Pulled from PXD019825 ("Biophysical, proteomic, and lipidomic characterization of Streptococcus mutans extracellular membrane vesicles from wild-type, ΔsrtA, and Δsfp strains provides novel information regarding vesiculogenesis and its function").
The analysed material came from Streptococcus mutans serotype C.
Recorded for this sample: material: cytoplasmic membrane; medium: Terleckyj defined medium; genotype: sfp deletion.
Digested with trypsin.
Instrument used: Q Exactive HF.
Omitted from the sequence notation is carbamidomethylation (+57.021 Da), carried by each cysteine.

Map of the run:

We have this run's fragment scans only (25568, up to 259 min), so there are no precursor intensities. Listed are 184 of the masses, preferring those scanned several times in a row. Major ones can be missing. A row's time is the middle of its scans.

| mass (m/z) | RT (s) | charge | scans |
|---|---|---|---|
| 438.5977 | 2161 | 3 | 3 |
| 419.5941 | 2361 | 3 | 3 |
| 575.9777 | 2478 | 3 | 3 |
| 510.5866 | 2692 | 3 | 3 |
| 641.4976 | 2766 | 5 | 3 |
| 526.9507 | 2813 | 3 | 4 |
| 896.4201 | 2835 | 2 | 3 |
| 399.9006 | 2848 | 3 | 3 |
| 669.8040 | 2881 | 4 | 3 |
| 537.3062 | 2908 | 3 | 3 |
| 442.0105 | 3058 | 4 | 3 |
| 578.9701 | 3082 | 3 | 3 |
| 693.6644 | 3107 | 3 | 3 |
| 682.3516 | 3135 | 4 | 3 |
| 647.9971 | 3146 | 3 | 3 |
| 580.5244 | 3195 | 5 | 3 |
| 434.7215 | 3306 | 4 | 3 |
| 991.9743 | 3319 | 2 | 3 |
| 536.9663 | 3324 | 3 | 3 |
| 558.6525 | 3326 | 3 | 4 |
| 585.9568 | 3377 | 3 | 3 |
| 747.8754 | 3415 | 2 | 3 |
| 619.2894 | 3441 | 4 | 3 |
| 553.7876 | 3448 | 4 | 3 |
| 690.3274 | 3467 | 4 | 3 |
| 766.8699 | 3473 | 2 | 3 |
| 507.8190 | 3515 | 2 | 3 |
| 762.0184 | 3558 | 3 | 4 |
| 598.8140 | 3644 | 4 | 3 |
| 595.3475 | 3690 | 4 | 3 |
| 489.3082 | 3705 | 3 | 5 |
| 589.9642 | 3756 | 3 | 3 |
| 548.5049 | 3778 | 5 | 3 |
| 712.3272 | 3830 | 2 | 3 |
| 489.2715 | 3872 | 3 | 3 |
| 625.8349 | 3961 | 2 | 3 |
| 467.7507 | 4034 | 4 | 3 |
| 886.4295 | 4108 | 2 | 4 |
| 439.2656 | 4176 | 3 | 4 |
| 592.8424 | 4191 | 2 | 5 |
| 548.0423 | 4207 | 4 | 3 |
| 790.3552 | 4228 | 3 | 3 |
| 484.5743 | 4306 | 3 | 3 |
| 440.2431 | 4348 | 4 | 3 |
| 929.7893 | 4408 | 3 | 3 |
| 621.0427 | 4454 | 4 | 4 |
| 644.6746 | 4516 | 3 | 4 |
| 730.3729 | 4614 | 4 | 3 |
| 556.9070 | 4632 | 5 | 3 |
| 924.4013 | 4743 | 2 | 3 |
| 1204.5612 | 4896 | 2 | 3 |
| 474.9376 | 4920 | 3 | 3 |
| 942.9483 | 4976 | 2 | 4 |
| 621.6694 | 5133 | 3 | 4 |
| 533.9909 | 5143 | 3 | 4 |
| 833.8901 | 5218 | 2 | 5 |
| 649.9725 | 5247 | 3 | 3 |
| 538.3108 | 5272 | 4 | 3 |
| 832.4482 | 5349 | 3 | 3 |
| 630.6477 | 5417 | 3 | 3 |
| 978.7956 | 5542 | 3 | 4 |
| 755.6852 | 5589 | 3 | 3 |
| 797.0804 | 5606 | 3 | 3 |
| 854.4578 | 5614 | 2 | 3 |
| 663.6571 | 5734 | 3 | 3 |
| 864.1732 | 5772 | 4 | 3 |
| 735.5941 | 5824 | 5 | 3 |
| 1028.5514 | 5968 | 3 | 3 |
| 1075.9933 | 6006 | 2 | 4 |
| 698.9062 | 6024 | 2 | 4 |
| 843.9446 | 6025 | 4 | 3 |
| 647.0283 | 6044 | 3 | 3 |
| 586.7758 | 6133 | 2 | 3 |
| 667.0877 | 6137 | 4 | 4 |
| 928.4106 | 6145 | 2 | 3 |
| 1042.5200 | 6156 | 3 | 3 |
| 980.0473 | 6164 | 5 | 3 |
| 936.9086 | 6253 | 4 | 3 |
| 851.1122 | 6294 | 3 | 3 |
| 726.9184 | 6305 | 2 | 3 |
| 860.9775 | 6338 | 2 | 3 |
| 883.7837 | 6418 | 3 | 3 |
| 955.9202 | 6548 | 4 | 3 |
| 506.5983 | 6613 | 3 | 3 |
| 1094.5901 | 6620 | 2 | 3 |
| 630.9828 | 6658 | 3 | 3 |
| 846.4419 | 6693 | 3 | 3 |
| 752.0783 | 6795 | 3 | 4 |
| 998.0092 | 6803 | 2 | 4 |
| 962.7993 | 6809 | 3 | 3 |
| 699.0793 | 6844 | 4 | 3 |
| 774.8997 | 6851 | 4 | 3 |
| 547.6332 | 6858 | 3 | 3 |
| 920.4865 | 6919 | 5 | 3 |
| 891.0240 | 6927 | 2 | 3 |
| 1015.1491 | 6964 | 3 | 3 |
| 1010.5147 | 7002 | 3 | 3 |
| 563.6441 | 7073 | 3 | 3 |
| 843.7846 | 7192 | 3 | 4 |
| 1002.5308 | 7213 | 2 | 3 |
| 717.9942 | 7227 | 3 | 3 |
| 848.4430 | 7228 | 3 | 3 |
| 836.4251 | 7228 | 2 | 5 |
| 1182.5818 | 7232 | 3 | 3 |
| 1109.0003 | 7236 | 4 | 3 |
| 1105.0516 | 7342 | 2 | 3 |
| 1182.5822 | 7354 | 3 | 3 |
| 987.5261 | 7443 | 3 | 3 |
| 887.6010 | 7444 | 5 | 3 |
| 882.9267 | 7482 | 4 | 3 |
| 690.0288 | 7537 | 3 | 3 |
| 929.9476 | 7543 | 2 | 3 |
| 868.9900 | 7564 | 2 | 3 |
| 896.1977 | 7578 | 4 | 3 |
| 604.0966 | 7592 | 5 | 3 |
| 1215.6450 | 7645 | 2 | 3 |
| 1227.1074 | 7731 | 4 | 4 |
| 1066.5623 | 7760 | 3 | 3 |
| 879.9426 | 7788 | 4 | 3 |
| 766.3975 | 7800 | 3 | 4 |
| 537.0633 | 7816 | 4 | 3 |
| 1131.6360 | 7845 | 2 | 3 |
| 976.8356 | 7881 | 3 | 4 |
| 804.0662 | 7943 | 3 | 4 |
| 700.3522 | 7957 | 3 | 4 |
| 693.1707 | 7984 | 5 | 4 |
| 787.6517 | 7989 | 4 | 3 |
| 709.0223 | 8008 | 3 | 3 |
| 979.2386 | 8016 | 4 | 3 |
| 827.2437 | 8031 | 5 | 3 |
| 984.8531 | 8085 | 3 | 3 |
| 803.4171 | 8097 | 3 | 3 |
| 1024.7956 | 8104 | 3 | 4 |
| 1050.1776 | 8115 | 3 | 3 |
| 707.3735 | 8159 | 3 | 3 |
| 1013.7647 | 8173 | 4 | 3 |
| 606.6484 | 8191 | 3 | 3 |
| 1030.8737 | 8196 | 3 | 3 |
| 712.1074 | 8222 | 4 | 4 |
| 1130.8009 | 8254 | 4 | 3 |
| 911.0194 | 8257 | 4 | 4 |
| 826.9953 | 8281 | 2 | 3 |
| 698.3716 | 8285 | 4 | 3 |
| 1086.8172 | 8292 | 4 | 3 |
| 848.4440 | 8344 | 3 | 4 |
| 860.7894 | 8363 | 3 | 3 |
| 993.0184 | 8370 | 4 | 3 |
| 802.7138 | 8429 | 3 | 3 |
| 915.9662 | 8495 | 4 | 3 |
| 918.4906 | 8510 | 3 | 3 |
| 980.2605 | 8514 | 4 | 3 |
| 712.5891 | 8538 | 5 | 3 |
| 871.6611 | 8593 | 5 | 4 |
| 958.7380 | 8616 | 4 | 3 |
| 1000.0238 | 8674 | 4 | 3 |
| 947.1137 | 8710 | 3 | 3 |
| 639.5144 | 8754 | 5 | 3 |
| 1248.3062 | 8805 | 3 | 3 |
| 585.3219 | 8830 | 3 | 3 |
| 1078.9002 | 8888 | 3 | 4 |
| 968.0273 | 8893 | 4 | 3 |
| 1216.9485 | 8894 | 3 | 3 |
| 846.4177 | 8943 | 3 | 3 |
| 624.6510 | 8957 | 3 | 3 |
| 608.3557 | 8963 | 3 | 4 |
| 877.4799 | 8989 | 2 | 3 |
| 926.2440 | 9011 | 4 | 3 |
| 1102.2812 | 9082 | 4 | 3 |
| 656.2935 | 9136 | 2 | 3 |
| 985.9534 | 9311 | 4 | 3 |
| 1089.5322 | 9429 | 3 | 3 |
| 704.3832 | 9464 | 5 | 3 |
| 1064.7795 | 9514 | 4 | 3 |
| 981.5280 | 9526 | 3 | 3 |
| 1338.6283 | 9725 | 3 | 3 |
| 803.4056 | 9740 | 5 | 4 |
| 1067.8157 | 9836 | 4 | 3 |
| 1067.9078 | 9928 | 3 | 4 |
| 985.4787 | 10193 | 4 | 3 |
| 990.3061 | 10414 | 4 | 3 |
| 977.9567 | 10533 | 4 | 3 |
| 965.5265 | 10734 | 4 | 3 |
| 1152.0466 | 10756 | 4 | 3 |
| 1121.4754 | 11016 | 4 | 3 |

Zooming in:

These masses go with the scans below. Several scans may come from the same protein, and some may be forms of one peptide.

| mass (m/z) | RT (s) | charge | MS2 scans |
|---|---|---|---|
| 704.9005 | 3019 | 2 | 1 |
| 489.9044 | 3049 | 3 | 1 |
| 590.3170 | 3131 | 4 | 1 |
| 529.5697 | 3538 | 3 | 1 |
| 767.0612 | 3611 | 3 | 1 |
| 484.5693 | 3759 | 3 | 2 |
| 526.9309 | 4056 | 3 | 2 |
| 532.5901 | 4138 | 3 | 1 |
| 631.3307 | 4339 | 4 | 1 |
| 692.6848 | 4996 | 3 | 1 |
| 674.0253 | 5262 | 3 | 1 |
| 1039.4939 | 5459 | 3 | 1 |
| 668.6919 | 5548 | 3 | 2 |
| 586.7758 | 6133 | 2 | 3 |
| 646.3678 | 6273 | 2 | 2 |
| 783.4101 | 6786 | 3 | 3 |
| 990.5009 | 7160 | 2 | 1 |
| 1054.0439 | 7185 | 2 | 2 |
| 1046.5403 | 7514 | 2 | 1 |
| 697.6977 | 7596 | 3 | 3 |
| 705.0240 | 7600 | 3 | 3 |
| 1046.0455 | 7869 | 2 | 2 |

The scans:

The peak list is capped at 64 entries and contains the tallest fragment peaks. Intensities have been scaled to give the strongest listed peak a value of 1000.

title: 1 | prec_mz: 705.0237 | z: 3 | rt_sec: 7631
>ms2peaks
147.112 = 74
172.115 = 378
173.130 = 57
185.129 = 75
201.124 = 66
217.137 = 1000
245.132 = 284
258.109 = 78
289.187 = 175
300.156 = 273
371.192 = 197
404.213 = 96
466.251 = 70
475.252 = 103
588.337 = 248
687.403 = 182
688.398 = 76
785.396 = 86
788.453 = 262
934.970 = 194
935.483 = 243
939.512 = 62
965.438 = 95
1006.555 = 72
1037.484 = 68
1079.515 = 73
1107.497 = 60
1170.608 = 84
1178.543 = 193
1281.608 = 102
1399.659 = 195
Peak annotations:
147.112 → y1 +K
289.187 → y3 +AA
404.213 → y4 +D
475.252 → y5 +A
588.337 → y6 +L
687.403 → y7 +V
788.453 → y8 +T
1006.555 → y10 +AF
785.396 → y16^2+
934.970 → y19^2+ +ADL
245.132 → b2 +ML
965.438 → b9
1107.497 → b11 +AA
1178.543 → b12 +A
201.124 → y2-NH3
217.137 → a2
1079.515 → a11
185.129 → int(LA)
258.109 → int(ADA)
300.156 → int(LAD)
371.192 → int(ADLA)
Candidate: MLADLAVNDAAAFTVLADAAK, carrying a sodium ion in place of a proton (+21.982 Da) at an undetermined site, probability 90%
From: Large ribosomal subunit protein bL20 (rplT, Q8DV20)

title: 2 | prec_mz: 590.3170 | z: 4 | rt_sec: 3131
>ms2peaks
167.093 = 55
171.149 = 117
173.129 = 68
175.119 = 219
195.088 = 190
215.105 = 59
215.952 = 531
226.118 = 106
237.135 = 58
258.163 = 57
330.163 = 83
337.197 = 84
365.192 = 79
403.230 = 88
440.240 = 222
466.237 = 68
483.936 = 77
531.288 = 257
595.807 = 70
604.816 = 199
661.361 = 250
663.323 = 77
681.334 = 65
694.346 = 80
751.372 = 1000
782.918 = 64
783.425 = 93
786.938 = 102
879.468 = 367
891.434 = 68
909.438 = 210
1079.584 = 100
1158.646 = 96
Peak annotations:
175.119 → y1 +R
403.230 → y3 +VE
531.288 → y4 +Q
694.346 → y5 +Y
751.372 → y6 +G
879.468 → y7 +K
440.240 → y7^2+
1079.584 → y9 +SI
604.816 → y10^2+ +E
661.361 → y11^2+ +L
483.936 → y12^3+ +K
782.918 → y13^2+ +D
365.192 → b4
466.237 → b5 +T
681.334 → b8 +GGT
909.438 → b10 +LD
595.807 → y10-H2O^2+
663.323 → b8-H2O
891.434 → b10-H2O
337.197 → a4
167.093 → int(GH-CO)
195.088 → int(GH)
330.163 → int(TLD)
783.425 → y13^2+ iso1
Candidate: GLGHTGGTLDKLESIKGYQVER, probability 99%
From: Pyrimidine-nucleoside phosphorylase (pdp, Q8DU33)

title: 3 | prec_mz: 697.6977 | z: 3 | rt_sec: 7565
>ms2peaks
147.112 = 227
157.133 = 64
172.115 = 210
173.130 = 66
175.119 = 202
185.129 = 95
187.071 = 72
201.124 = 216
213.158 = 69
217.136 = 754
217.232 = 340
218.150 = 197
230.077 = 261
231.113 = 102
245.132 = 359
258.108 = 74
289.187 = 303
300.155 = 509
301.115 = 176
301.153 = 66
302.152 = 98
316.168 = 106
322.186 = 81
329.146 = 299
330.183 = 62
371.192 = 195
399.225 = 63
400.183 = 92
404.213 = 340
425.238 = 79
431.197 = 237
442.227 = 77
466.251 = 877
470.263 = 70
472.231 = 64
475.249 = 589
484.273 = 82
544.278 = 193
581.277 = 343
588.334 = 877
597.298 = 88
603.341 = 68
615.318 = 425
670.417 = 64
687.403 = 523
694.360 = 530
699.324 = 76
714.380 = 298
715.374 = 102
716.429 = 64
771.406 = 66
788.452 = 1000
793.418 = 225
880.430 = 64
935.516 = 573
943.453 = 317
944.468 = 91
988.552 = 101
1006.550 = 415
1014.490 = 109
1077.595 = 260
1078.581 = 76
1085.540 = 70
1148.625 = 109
Compared with scan 1, the neutral mass is about 21.98 Da lighter. The peaks in common include that scan's y1, y3, y4, y5, y6, y7, y8 and y10. Moved by the same mass: that scan's b9 to 943.453, b11 to 1085.540.
Peak annotations:
147.112 → y1 +K
218.150 → y2 +A
289.187 → y3 +A
404.213 → y4 +D
475.249 → y5 +A
588.334 → y6 +L
687.403 → y7 +V
788.452 → y8 +T
935.516 → y9 +F
1006.550 → y10 +A
1077.595 → y11 +A
1148.625 → y12 +A
245.132 → b2 +ML
316.168 → b3 +A
431.197 → b4 +D
544.278 → b5 +L
615.318 → b6 +A
714.380 → b7 +V
943.453 → b9 +ND
1014.490 → b10 +A
1085.540 → b11 +A
201.124 → y2-NH3
988.552 → y10-H2O
597.298 → b6-H2O
217.136 → a2
157.133 → int(LA-CO)
185.129 → int(LA)
187.071 → int(AD)
213.158 → int(VL)
230.077 → int(ND)
258.108 → int(DAA)
300.155 → int(LAD)
301.115 → int(NDA)
329.146 → int(VND)
371.192 → int(ADLA)
399.225 → int(DLAV)
400.183 → int(AVND)
Candidate: MLADLAVNDAAAFTVLADAAK, probability 99%
From: Large ribosomal subunit protein bL20 (rplT, Q8DV20)

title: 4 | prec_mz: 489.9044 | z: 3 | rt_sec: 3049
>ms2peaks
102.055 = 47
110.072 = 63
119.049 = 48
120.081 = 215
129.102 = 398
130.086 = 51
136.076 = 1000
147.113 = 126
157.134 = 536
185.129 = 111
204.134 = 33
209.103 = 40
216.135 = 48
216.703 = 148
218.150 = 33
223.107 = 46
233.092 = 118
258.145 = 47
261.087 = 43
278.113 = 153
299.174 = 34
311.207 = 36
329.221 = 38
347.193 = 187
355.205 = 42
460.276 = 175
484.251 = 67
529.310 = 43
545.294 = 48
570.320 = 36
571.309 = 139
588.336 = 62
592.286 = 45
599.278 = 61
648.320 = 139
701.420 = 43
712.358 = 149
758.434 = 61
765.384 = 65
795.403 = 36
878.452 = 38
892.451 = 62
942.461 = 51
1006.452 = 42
Peak annotations:
147.113 → y1 +K
218.150 → y2 +A
355.205 → y3 +H
484.251 → y4 +E
599.278 → y5 +D
712.358 → y6 +L
1006.452 → y8 +FM[+15.9949]
185.129 → b2 +AI
129.102 → y1-H2O
130.086 → y1-NH3
795.403 → y7-CH4SO
942.461 → y8-CH4SO
592.286 → b5-NH3
157.134 → a2
209.103 → int(HA)
278.113 → int(YN)
102.055 → imm(E)
110.072 → imm(H)
120.081 → imm(F)
136.076 → imm(Y)
Candidate: AIYNFM[+15.9949]LDEHAK, probability 99%
From: Serine--tRNA ligase (serS, Q8DSB7)
Looks chimeric with: SKLSEYGLQLAEK, 3+, precursor 489.27. Ions: b2 216.135, b3 329.221, y3 347.193, y4 460.276, b5 545.294, y5 588.336, y6 701.420

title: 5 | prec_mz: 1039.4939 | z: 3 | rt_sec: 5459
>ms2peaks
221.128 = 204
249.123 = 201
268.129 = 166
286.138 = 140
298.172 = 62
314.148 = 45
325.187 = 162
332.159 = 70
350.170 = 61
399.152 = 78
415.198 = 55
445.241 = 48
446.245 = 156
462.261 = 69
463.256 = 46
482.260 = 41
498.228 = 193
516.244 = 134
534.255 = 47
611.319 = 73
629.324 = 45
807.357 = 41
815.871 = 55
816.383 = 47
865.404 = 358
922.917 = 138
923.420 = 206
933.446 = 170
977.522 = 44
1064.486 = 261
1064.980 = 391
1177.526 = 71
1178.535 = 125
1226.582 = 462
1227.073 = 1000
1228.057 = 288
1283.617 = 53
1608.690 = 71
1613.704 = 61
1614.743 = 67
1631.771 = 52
Peak annotations:
462.261 → y3 +MRR
933.446 → y7
1177.526 → y9 +ED
815.871 → y14^2+
865.404 → y15^2+ +V
922.917 → y16^2+ +D
1064.486 → y19^2+ +PAD
1226.582 → y22^2+ +PNI
249.123 → b2 +TF
350.170 → b3 +T
445.241 → y3-NH3
1613.704 → y14-NH3
807.357 → y14-NH3^2+
332.159 → b3-H2O
534.255 → b5-H2O
221.128 → a2
325.187 → int(LPN)
399.152 → int(PADD)
923.420 → y16^2+ iso1
1064.980 → y19^2+ iso1
1227.073 → y22^2+ iso1
Candidate: TFTTTLPNIPADDVPLGADEDENVEMRR, probability 90%
From: Serine--tRNA ligase (serS, Q8DSB7)

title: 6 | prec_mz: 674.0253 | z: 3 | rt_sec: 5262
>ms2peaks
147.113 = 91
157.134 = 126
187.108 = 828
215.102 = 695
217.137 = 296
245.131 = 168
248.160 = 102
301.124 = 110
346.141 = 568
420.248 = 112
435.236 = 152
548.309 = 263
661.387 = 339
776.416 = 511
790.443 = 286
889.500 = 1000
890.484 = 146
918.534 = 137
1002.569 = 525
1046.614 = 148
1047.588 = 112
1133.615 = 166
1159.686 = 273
Peak annotations:
435.236 → y3 +PYR
548.309 → y4 +L
790.443 → y6 +LE
918.534 → y7 +K
1046.614 → y8 +Q
1159.686 → y9 +L
Candidate: M[+15.9949]TANAENILQKLELPYR, probability 90%
From: Serine--tRNA ligase (serS, Q8DSB7)

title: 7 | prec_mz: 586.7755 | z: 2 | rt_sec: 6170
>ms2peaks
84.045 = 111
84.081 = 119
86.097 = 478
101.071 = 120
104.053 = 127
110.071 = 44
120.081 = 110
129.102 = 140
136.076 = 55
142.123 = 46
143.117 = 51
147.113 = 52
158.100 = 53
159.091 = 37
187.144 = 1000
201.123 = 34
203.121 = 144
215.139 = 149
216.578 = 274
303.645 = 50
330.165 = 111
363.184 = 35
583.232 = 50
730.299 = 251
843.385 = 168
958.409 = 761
Peak annotations:
147.113 → y1 +K
129.102 → y1-H2O
84.045 → imm(E-H2O)
84.081 → imm(K-NH3)
101.071 → imm(Q)
120.081 → imm(F)
Candidate: KCQAFEDFK, probability 45%
From: Uncharacterized protein (IGS65_009075, A0AAX1K2A0), if the peptide is right

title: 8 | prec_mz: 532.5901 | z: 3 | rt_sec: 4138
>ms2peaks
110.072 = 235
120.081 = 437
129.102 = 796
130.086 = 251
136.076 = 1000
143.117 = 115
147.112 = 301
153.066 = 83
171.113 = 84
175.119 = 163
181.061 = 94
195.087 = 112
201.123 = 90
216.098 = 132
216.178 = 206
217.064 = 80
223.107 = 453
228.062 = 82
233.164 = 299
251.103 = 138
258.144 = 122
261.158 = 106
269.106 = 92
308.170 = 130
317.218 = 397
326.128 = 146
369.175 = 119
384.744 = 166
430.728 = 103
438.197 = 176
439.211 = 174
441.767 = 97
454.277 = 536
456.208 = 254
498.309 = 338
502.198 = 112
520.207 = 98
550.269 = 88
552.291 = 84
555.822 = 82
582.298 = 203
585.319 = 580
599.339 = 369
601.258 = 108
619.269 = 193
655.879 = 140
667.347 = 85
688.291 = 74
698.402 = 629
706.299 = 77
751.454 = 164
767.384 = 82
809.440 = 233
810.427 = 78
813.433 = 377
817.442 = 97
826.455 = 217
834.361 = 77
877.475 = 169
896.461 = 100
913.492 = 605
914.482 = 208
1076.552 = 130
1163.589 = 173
Peak annotations:
147.112 → y1 +K
317.218 → y3 +GL
454.277 → y4 +H
585.319 → y5 +M
698.402 → y6 +L
826.455 → y7 +Q
913.492 → y8 +S
1076.552 → y9 +Y
1163.589 → y10 +S
582.298 → y10^2+
667.347 → y12^2+ +GL
520.207 → b5
129.102 → y1-H2O
130.086 → y1-NH3
809.440 → y7-NH3
896.461 → y8-NH3
369.175 → b4-CH4SO
456.208 → b5-CH4SO
502.198 → b5-H2O
619.269 → b6-CH4SO
706.299 → b7-CH4SO
834.361 → b8-CH4SO
143.117 → int(GL-CO)
171.113 → int(GL)
195.087 → int(HG)
201.123 → int(LS)
216.098 → int(SQ)
223.107 → int(SY-CO)
251.103 → int(SY)
258.144 → int(GLS)
269.106 → int(MH)
308.170 → int(HGL)
326.128 → int(MHG)
439.211 → int(LMHG)
110.072 → imm(H)
136.076 → imm(Y)
Candidate: M[+15.9949]N[+0.9840]GLSYSQLMHGLK, probability 99%
From: Large ribosomal subunit protein bL20 (rplT, Q8DV20)

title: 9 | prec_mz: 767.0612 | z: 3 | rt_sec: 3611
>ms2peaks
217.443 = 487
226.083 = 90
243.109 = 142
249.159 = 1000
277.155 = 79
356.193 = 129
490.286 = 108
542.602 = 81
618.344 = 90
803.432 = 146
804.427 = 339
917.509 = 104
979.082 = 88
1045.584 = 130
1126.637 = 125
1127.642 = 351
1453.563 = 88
Peak annotations:
490.286 → y4
618.344 → y5 +Q
1045.584 → y9
277.155 → b2 +YI
249.159 → a2
356.193 → int(INQ)
Candidate: YINQIENQNHNLSLQTLEK, probability 60%
From: Transcriptional regulator (SMU_136c, Q8DWC8), if the peptide is right

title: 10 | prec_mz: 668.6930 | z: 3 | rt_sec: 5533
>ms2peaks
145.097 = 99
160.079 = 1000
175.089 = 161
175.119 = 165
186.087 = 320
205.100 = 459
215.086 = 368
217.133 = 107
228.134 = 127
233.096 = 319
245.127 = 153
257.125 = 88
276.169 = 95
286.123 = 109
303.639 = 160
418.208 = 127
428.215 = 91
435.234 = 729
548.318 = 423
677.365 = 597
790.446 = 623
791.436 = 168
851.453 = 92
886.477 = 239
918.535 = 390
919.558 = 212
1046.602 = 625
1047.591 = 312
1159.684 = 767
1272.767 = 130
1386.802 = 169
Relative to scan 6, the neutral mass is about 16.00 Da lighter. Shared peaks include that scan's y3, y4, y6, y7, y8 and y9.
Peak annotations:
175.119 → y1 +R
435.234 → y3 +PY
548.318 → y4 +L
677.365 → y5 +E
790.446 → y6 +L
918.535 → y7 +K
1046.602 → y8 +Q
1159.684 → y9 +L
1272.767 → y10 +I
1386.802 → y11 +N
886.477 → y15^2+
233.096 → b2 +MT
418.208 → y3-NH3
215.086 → b2-H2O
286.123 → b3-H2O
205.100 → a2
186.087 → int(AN)
228.134 → int(NI)
257.125 → int(ANA)
428.215 → int(AENI)
Candidate: MTANAENILQKLELPYR, probability 99%
From: Serine--tRNA ligase (serS, Q8DSB7)

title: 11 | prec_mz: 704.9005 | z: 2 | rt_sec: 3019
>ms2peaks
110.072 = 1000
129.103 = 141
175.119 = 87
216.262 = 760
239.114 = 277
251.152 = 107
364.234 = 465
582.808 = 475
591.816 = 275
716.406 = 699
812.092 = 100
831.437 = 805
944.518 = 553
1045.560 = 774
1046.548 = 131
Peak annotations:
175.119 → y1 +R
716.406 → y8
831.437 → y9 +N[+0.9840]
944.518 → y10 +L
1045.560 → y11 +T
591.816 → y12^2+ +H
364.234 → b3 +LLH
582.808 → y12-H2O^2+
239.114 → int(HT)
251.152 → int(LH)
110.072 → imm(H)
Candidate: LLHTLN[+0.9840]GSGLAVGR, probability 90%
From: Serine--tRNA ligase (serS, Q8DSB7)

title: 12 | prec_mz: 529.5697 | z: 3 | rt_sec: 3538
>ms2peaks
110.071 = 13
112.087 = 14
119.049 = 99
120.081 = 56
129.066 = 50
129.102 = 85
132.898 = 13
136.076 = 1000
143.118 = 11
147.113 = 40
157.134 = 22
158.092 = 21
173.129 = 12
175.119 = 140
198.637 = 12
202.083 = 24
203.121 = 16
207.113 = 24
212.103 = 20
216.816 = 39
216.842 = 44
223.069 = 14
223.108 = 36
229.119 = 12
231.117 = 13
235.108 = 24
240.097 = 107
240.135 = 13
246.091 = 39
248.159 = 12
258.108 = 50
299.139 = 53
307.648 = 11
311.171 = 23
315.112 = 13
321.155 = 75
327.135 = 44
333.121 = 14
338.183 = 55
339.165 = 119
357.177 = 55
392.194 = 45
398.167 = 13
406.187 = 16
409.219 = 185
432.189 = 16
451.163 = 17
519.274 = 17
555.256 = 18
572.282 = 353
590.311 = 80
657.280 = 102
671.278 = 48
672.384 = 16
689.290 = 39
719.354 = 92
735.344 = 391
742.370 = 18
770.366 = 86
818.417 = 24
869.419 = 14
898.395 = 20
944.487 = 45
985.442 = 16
Peak annotations:
175.119 → y1 +R
338.183 → y2 +Y
409.219 → y3 +A
572.282 → y4 +Y
735.344 → y5 +Y
985.442 → y7 +SY
258.108 → b2 +EQ
357.177 → b3 +V
689.290 → b6 +MNS
158.092 → y1-NH3
321.155 → y2-NH3
392.194 → y3-NH3
555.256 → y4-NH3
240.097 → b2-H2O
339.165 → b3-H2O
671.278 → b6-H2O
202.083 → int(NS)
203.121 → int(VM-CO)
207.113 → int(YA-CO)
231.117 → int(VM)
235.108 → int(YA)
246.091 → int(MN)
299.139 → int(YY-CO)
315.112 → int(MNS-H2O)
327.135 → int(YY)
333.121 → int(MNS)
398.167 → int(YYA)
432.189 → int(VMNS)
112.087 → imm(R-NH3)
136.076 → imm(Y)
Candidate: EQVMNSYYYAYR, probability 99%
From: Large ribosomal subunit protein bL20 (rplT, Q8DV20)

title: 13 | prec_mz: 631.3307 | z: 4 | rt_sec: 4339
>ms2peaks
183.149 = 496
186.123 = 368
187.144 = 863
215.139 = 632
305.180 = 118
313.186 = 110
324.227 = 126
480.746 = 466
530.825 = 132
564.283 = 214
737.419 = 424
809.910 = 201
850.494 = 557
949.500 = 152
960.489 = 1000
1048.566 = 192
Peak annotations:
960.489 → y8
480.746 → y8^2+
809.910 → y14^2+
215.139 → b2 +TL
187.144 → a2
186.123 → int(KG)
Candidate: TLLYGPMKPVGLEYPQDYKGPR, probability 60%
From: Methylenetetrahydrofolate--tRNA-(uracil-5-)-methyltransferase TrmFO (trmFO, P05428), if the peptide is right

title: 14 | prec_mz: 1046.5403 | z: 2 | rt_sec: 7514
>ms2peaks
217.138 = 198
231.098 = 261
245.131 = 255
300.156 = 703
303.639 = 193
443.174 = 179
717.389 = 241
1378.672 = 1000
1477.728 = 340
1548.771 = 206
Peak annotations:
1378.672 → y14
1477.728 → y15 +V
1548.771 → y16 +A
245.131 → b2 +ML
217.138 → a2
300.156 → int(LAD)
Candidate: MLADLAVN[+0.9840]DAAAFTVLADAAK, probability 40%; alternatively MLADLAVNDAAAFTVLADAAK picked at isotope +1, probability 10%
The 1 Da shift has two readings: isotope or deamidation.
From: Large ribosomal subunit protein bL20 (rplT, Q8DV20), if the peptide is right

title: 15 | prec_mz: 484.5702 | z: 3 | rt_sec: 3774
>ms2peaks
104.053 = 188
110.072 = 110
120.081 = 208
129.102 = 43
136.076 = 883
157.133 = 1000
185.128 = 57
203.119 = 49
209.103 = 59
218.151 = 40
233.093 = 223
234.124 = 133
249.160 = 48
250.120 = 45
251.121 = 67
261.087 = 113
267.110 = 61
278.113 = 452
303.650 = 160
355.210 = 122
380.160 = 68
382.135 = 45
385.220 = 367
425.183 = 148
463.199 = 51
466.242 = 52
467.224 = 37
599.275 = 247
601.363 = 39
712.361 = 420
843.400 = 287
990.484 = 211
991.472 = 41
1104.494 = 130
Relative to scan 4, this peptide measures about 16.00 Da lighter. The peaks in common include that scan's b2, y2, y3, y5 and y6.
Peak annotations:
218.151 → y2 +AK
355.210 → y3 +H
599.275 → y5 +DE
712.361 → y6 +L
843.400 → y7 +M
990.484 → y8 +F
1104.494 → y9 +N
185.128 → b2 +AI
129.102 → y1-H2O
466.242 → y4-H2O
467.224 → y4-NH3
157.133 → a2
209.103 → int(HA)
250.120 → int(YN-CO)
267.110 → int(EH)
278.113 → int(YN)
382.135 → int(DEH)
425.183 → int(YNF)
104.053 → imm(M)
110.072 → imm(H)
120.081 → imm(F)
136.076 → imm(Y)
Candidate: AIYNFMLDEHAK, probability 99%
From: Serine--tRNA ligase (serS, Q8DSB7)

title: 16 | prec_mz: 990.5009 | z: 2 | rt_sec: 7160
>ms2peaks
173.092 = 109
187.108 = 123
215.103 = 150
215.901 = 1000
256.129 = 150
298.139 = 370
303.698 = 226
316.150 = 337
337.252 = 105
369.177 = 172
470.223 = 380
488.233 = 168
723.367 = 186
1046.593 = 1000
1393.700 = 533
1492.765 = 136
Peak annotations:
723.367 → y7
1046.593 → y10 +PLI
1393.700 → y13 +DTM
1492.765 → y14 +V
215.103 → b2 +DV
316.150 → b3 +T
488.233 → b5 +AT
298.139 → b3-H2O
369.177 → b4-H2O
470.223 → b5-H2O
187.108 → a2
173.092 → int(TA)
Candidate: DVTATVDTMPLIASSIMSK, probability 90%
From: Pyrimidine-nucleoside phosphorylase (pdp, Q8DU33)

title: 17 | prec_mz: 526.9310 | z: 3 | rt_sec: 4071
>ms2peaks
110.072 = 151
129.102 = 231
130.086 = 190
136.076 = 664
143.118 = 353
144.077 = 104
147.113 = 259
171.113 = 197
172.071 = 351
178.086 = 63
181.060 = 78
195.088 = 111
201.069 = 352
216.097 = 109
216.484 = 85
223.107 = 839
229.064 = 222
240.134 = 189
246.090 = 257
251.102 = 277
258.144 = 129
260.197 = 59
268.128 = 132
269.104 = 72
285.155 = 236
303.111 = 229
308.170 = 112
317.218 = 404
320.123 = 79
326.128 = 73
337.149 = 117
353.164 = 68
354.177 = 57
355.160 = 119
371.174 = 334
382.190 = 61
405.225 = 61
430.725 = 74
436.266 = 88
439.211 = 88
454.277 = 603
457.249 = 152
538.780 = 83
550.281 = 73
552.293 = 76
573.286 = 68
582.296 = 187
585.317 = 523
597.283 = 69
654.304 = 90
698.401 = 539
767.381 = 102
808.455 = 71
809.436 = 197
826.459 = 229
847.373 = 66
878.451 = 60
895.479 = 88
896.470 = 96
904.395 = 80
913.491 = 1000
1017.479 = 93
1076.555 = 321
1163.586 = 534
Against scan 8, this peptide measures about 16.98 Da lighter. The peaks in common include that scan's y4, y5, y6, y7, y8, y9, y10 and y10^2+.
Peak annotations:
147.113 → y1 +K
260.197 → y2 +L
317.218 → y3 +G
454.277 → y4 +H
585.317 → y5 +M
698.401 → y6 +L
826.459 → y7 +Q
913.491 → y8 +S
457.249 → y8^2+
1076.555 → y9 +Y
538.780 → y9^2+
1163.586 → y10 +S
582.296 → y10^2+
246.090 → b2 +MN
303.111 → b3 +G
129.102 → y1-H2O
130.086 → y1-NH3
436.266 → y4-H2O
809.436 → y7-NH3
405.225 → y7-NH3^2+
895.479 → y8-H2O
896.470 → y8-NH3
573.286 → y10-H2O^2+
229.064 → b2-NH3
143.118 → int(GL-CO)
144.077 → int(NG-CO)
171.113 → int(GL)
172.071 → int(NG)
195.088 → int(HG)
216.097 → int(SQ)
223.107 → int(SY-CO)
240.134 → int(GLS-H2O)
251.102 → int(SY)
258.144 → int(GLS)
269.104 → int(MH)
285.155 → int(NGL)
308.170 → int(HGL)
326.128 → int(MHG)
382.190 → int(LMH)
439.211 → int(LMHG)
110.072 → imm(H)
136.076 → imm(Y)
Candidate: MNGLSYSQLMHGLK, probability 99%
From: Large ribosomal subunit protein bL20 (rplT, Q8DV20)

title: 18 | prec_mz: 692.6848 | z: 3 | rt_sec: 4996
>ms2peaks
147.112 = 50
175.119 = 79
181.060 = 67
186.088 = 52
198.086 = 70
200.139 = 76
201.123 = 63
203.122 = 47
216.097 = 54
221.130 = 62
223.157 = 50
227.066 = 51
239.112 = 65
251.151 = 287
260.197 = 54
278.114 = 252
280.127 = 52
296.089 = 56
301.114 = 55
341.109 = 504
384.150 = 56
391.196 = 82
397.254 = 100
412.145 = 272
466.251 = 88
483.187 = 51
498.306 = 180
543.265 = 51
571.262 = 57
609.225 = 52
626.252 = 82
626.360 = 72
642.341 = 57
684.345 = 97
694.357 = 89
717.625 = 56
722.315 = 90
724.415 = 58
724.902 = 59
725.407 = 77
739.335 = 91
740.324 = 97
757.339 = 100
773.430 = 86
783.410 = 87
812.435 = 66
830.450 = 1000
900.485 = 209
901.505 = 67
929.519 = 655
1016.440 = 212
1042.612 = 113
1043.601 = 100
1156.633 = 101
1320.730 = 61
Peak annotations:
147.112 → y1 +K
260.197 → y2 +L
397.254 → y3 +H
498.306 → y4 +T
626.360 → y5 +Q
773.430 → y6 +F
830.450 → y7 +G
929.519 → y8 +V
1042.612 → y9 +I
1156.633 → y10 +N
757.339 → b8
812.435 → y7-H2O
227.066 → b2-NH3
341.109 → b3-NH3
412.145 → b4-NH3
483.187 → b5-NH3
626.252 → b7-H2O
739.335 → b8-H2O
740.324 → b8-NH3
1016.440 → b10-H2O
216.097 → a2
186.088 → int(NA)
201.123 → int(SL)
223.157 → int(HL-CO)
239.112 → int(TH)
251.151 → int(HL)
278.114 → int(YN)
301.114 → int(DNA)
391.196 → int(LYN)
Candidate: QDNAAGSLYNIVGFQTHLK, probability 90%
From: Methylenetetrahydrofolate--tRNA-(uracil-5-)-methyltransferase TrmFO (trmFO, P05428)

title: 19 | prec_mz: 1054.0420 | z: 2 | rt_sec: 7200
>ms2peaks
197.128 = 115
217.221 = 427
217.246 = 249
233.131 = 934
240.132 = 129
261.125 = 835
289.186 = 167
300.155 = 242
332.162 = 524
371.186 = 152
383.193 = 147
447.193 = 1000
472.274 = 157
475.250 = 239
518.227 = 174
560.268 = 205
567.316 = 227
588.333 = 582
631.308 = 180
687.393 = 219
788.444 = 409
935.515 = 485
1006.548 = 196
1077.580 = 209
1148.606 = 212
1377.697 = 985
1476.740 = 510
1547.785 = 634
Against scan 3, this peptide measures about 16.00 Da heavier. Recurring here: scan 3's y5, y6, y7, y8, y9, y10, y11 and y12. Moved by the same mass: scan 3's b2 to 261.125, b3 to 332.162, b4 to 447.193, b5 to 560.268, b6 to 631.308.
Peak annotations:
289.186 → y3 +AAK
475.250 → y5 +AD
588.333 → y6 +L
687.393 → y7 +V
788.444 → y8 +T
935.515 → y9 +F
1006.548 → y10 +A
1077.580 → y11 +A
1148.606 → y12 +A
1377.697 → y14 +ND
1476.740 → y15 +V
1547.785 → y16 +A
261.125 → b2 +M[+15.9949]L
332.162 → b3 +A
447.193 → b4 +D
560.268 → b5 +L
631.308 → b6 +A
197.128 → b2-CH4SO
233.131 → a2
300.155 → int(LAD)
Candidate: M[+15.9949]LADLAVNDAAAFTVLADAAK, probability 99%
From: Large ribosomal subunit protein bL20 (rplT, Q8DV20)

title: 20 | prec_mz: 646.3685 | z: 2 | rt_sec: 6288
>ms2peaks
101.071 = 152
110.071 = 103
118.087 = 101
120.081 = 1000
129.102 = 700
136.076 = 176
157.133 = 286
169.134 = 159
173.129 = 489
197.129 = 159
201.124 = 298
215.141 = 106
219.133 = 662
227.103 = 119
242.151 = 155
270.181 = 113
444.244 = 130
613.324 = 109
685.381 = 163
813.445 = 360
Peak annotations:
118.087 → y1 +V
219.133 → y2 +T
201.124 → b2 +SL
444.244 → b4 +KD
685.381 → b6 +LQ
813.445 → b7 +Q
173.129 → a2
242.151 → int(LQ)
101.071 → imm(Q)
120.081 → imm(F)
Candidate: SLKDLQQFLTV, probability 99%
From: Methylenetetrahydrofolate--tRNA-(uracil-5-)-methyltransferase TrmFO (trmFO, P05428)

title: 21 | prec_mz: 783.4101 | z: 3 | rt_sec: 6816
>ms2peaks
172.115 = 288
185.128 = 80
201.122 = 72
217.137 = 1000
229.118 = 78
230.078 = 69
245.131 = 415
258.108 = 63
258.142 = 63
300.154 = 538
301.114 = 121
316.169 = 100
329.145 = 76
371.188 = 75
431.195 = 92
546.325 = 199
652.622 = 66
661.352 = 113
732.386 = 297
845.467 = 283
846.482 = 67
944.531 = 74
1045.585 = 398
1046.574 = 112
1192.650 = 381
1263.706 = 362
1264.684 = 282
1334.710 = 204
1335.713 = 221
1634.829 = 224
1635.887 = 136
Against scan 3, this peptide measures about 257.14 Da heavier. The peaks in common include scan 3's b2, b3 and b4. Moved by the same mass: that scan's y3 to 546.325 (y5 here), y4 to 661.352 (y6 here), y5 to 732.386 (y7 here), y6 to 845.467 (y8 here), y7 to 944.531 (y9 here).
Peak annotations:
546.325 → y5
661.352 → y6 +D
732.386 → y7 +A
845.467 → y8 +L
944.531 → y9 +V
1045.585 → y10 +T
1192.650 → y11 +F
1263.706 → y12 +A
1334.710 → y13 +A
1634.829 → y16 +NDA
245.131 → b2 +ML
316.169 → b3 +A
431.195 → b4 +D
258.142 → y2-H2O
217.137 → a2
185.128 → int(LA)
201.122 → int(TV)
229.118 → int(DL)
230.078 → int(ND)
258.108 → int(DAA)
300.154 → int(LAD)
301.114 → int(NDA)
329.145 → int(VND)
371.188 → int(ADLA)
1335.713 → y13 iso1
Candidate: MLADLAVNDAAAFTVLADAAKEK, probability 99%
From: Large ribosomal subunit protein bL20 (rplT, Q8DV20)

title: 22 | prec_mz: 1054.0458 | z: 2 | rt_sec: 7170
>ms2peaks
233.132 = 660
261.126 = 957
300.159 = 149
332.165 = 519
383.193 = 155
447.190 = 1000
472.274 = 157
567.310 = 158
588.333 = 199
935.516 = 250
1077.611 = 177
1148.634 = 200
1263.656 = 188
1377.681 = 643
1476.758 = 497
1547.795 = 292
Same precursor as scan 19. Recurring here: that scan's b2, b3, b4, y6, y9, y14, y15 and y16.
Peak annotations:
588.333 → y6
935.516 → y9 +FTV
1077.611 → y11 +AA
1148.634 → y12 +A
1263.656 → y13 +D
1377.681 → y14 +N
1476.758 → y15 +V
1547.795 → y16 +A
261.126 → b2 +M[+15.9949]L
332.165 → b3 +A
447.190 → b4 +D
383.193 → b4-CH4SO
567.310 → b6-CH4SO
233.132 → a2
Candidate: M[+15.9949]LADLAVNDAAAFTVLADAAK, probability 99%
From: Large ribosomal subunit protein bL20 (rplT, Q8DV20)

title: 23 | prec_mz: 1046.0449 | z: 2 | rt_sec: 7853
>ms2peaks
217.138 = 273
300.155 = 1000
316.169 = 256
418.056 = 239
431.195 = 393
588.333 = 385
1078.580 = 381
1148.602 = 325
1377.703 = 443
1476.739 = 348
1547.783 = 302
Same neutral mass as scan 3, in a different charge state, but 5 min later. The peaks in common include scan 3's b3, b4 and y6.
Peak annotations:
588.333 → y6
1377.703 → y14
316.169 → b3 +MLA
431.195 → b4 +D
217.138 → a2
300.155 → int(LAD)
Candidate: MLADLAVNDAAAFTVLADAAK, probability 90%
From: Large ribosomal subunit protein bL20 (rplT, Q8DV20)

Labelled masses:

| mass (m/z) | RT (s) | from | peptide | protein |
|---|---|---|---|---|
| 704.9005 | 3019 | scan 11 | LLHTLN[+0.9840]GSGLAVGR | serS |
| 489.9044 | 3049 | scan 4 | AIYNFM[+15.9949]LDEHAK | serS |
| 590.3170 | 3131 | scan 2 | GLGHTGGTLDKLESIKGYQVER | pdp |
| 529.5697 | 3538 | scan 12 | EQVMNSYYYAYR | rplT |
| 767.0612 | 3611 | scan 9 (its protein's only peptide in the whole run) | YINQIENQNHNLSLQTLEK (uncertain) | Transcriptional regulator (Q8DWC8), if the peptide is right (rests on one peptide) |
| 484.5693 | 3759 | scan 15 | AIYNFMLDEHAK | serS |
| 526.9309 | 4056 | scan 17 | MNGLSYSQLMHGLK | rplT |
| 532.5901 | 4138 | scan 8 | M[+15.9949]N[+0.9840]GLSYSQLMHGLK | rplT |
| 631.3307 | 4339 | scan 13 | TLLYGPMKPVGLEYPQDYKGPR (uncertain) | trmFO, if the peptide is right |
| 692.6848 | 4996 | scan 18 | QDNAAGSLYNIVGFQTHLK | trmFO |
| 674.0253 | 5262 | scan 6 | M[+15.9949]TANAENILQKLELPYR | serS |
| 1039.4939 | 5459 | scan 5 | TFTTTLPNIPADDVPLGADEDENVEMRR | serS |
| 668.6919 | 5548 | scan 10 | MTANAENILQKLELPYR | serS |
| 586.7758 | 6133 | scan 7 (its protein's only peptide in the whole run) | KCQAFEDFK (only a guess) | Uncharacterized protein (A0AAX1K2A0), if the peptide is right (rests on one peptide) |
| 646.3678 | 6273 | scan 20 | SLKDLQQFLTV | trmFO |
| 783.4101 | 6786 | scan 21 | MLADLAVNDAAAFTVLADAAKEK | rplT |
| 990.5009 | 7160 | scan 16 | DVTATVDTMPLIASSIMSK | pdp |
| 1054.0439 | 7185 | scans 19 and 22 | M[+15.9949]LADLAVNDAAAFTVLADAAK | rplT |
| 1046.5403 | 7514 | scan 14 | MLADLAVN[+0.9840]DAAAFTVLADAAK (only a guess) | rplT, if the peptide is right |
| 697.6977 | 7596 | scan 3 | MLADLAVNDAAAFTVLADAAK | rplT |
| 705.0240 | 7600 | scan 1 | MLADLAVNDAAAFTVLADAAK, carrying a sodium ion in place of a proton (+21.982 Da) at an undetermined site | rplT |
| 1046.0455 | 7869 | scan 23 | MLADLAVNDAAAFTVLADAAK | rplT |

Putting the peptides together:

- Scans 1, 3, 8, 12, 17, 19, 21, 22 and 23: 4 peptides of Large ribosomal subunit protein bL20 (rplT, Q8DV20). These scans cover residues 37-48, 71-84 and 94-116 of its 119 residues. Scan 14 may belong here too.
- Scans 2 and 16: 2 peptides of Pyrimidine-nucleoside phosphorylase (pdp, Q8DU33). These scans cover residues 113-134 and 169-187 of its 425 residues.
- Scans 4, 5, 6, 10, 11 and 15: 4 peptides of Serine--tRNA ligase (serS, Q8DSB7). These scans cover residues 99-126, 176-187, 301-317 and 377-390 of its 426 residues.
- Scans 18 and 20: 2 peptides of Methylenetetrahydrofolate--tRNA-(uracil-5-)-methyltransferase TrmFO (trmFO, P05428). These scans cover residues 276-294 and 434-444 of its 444 residues. Scan 13 may belong here too.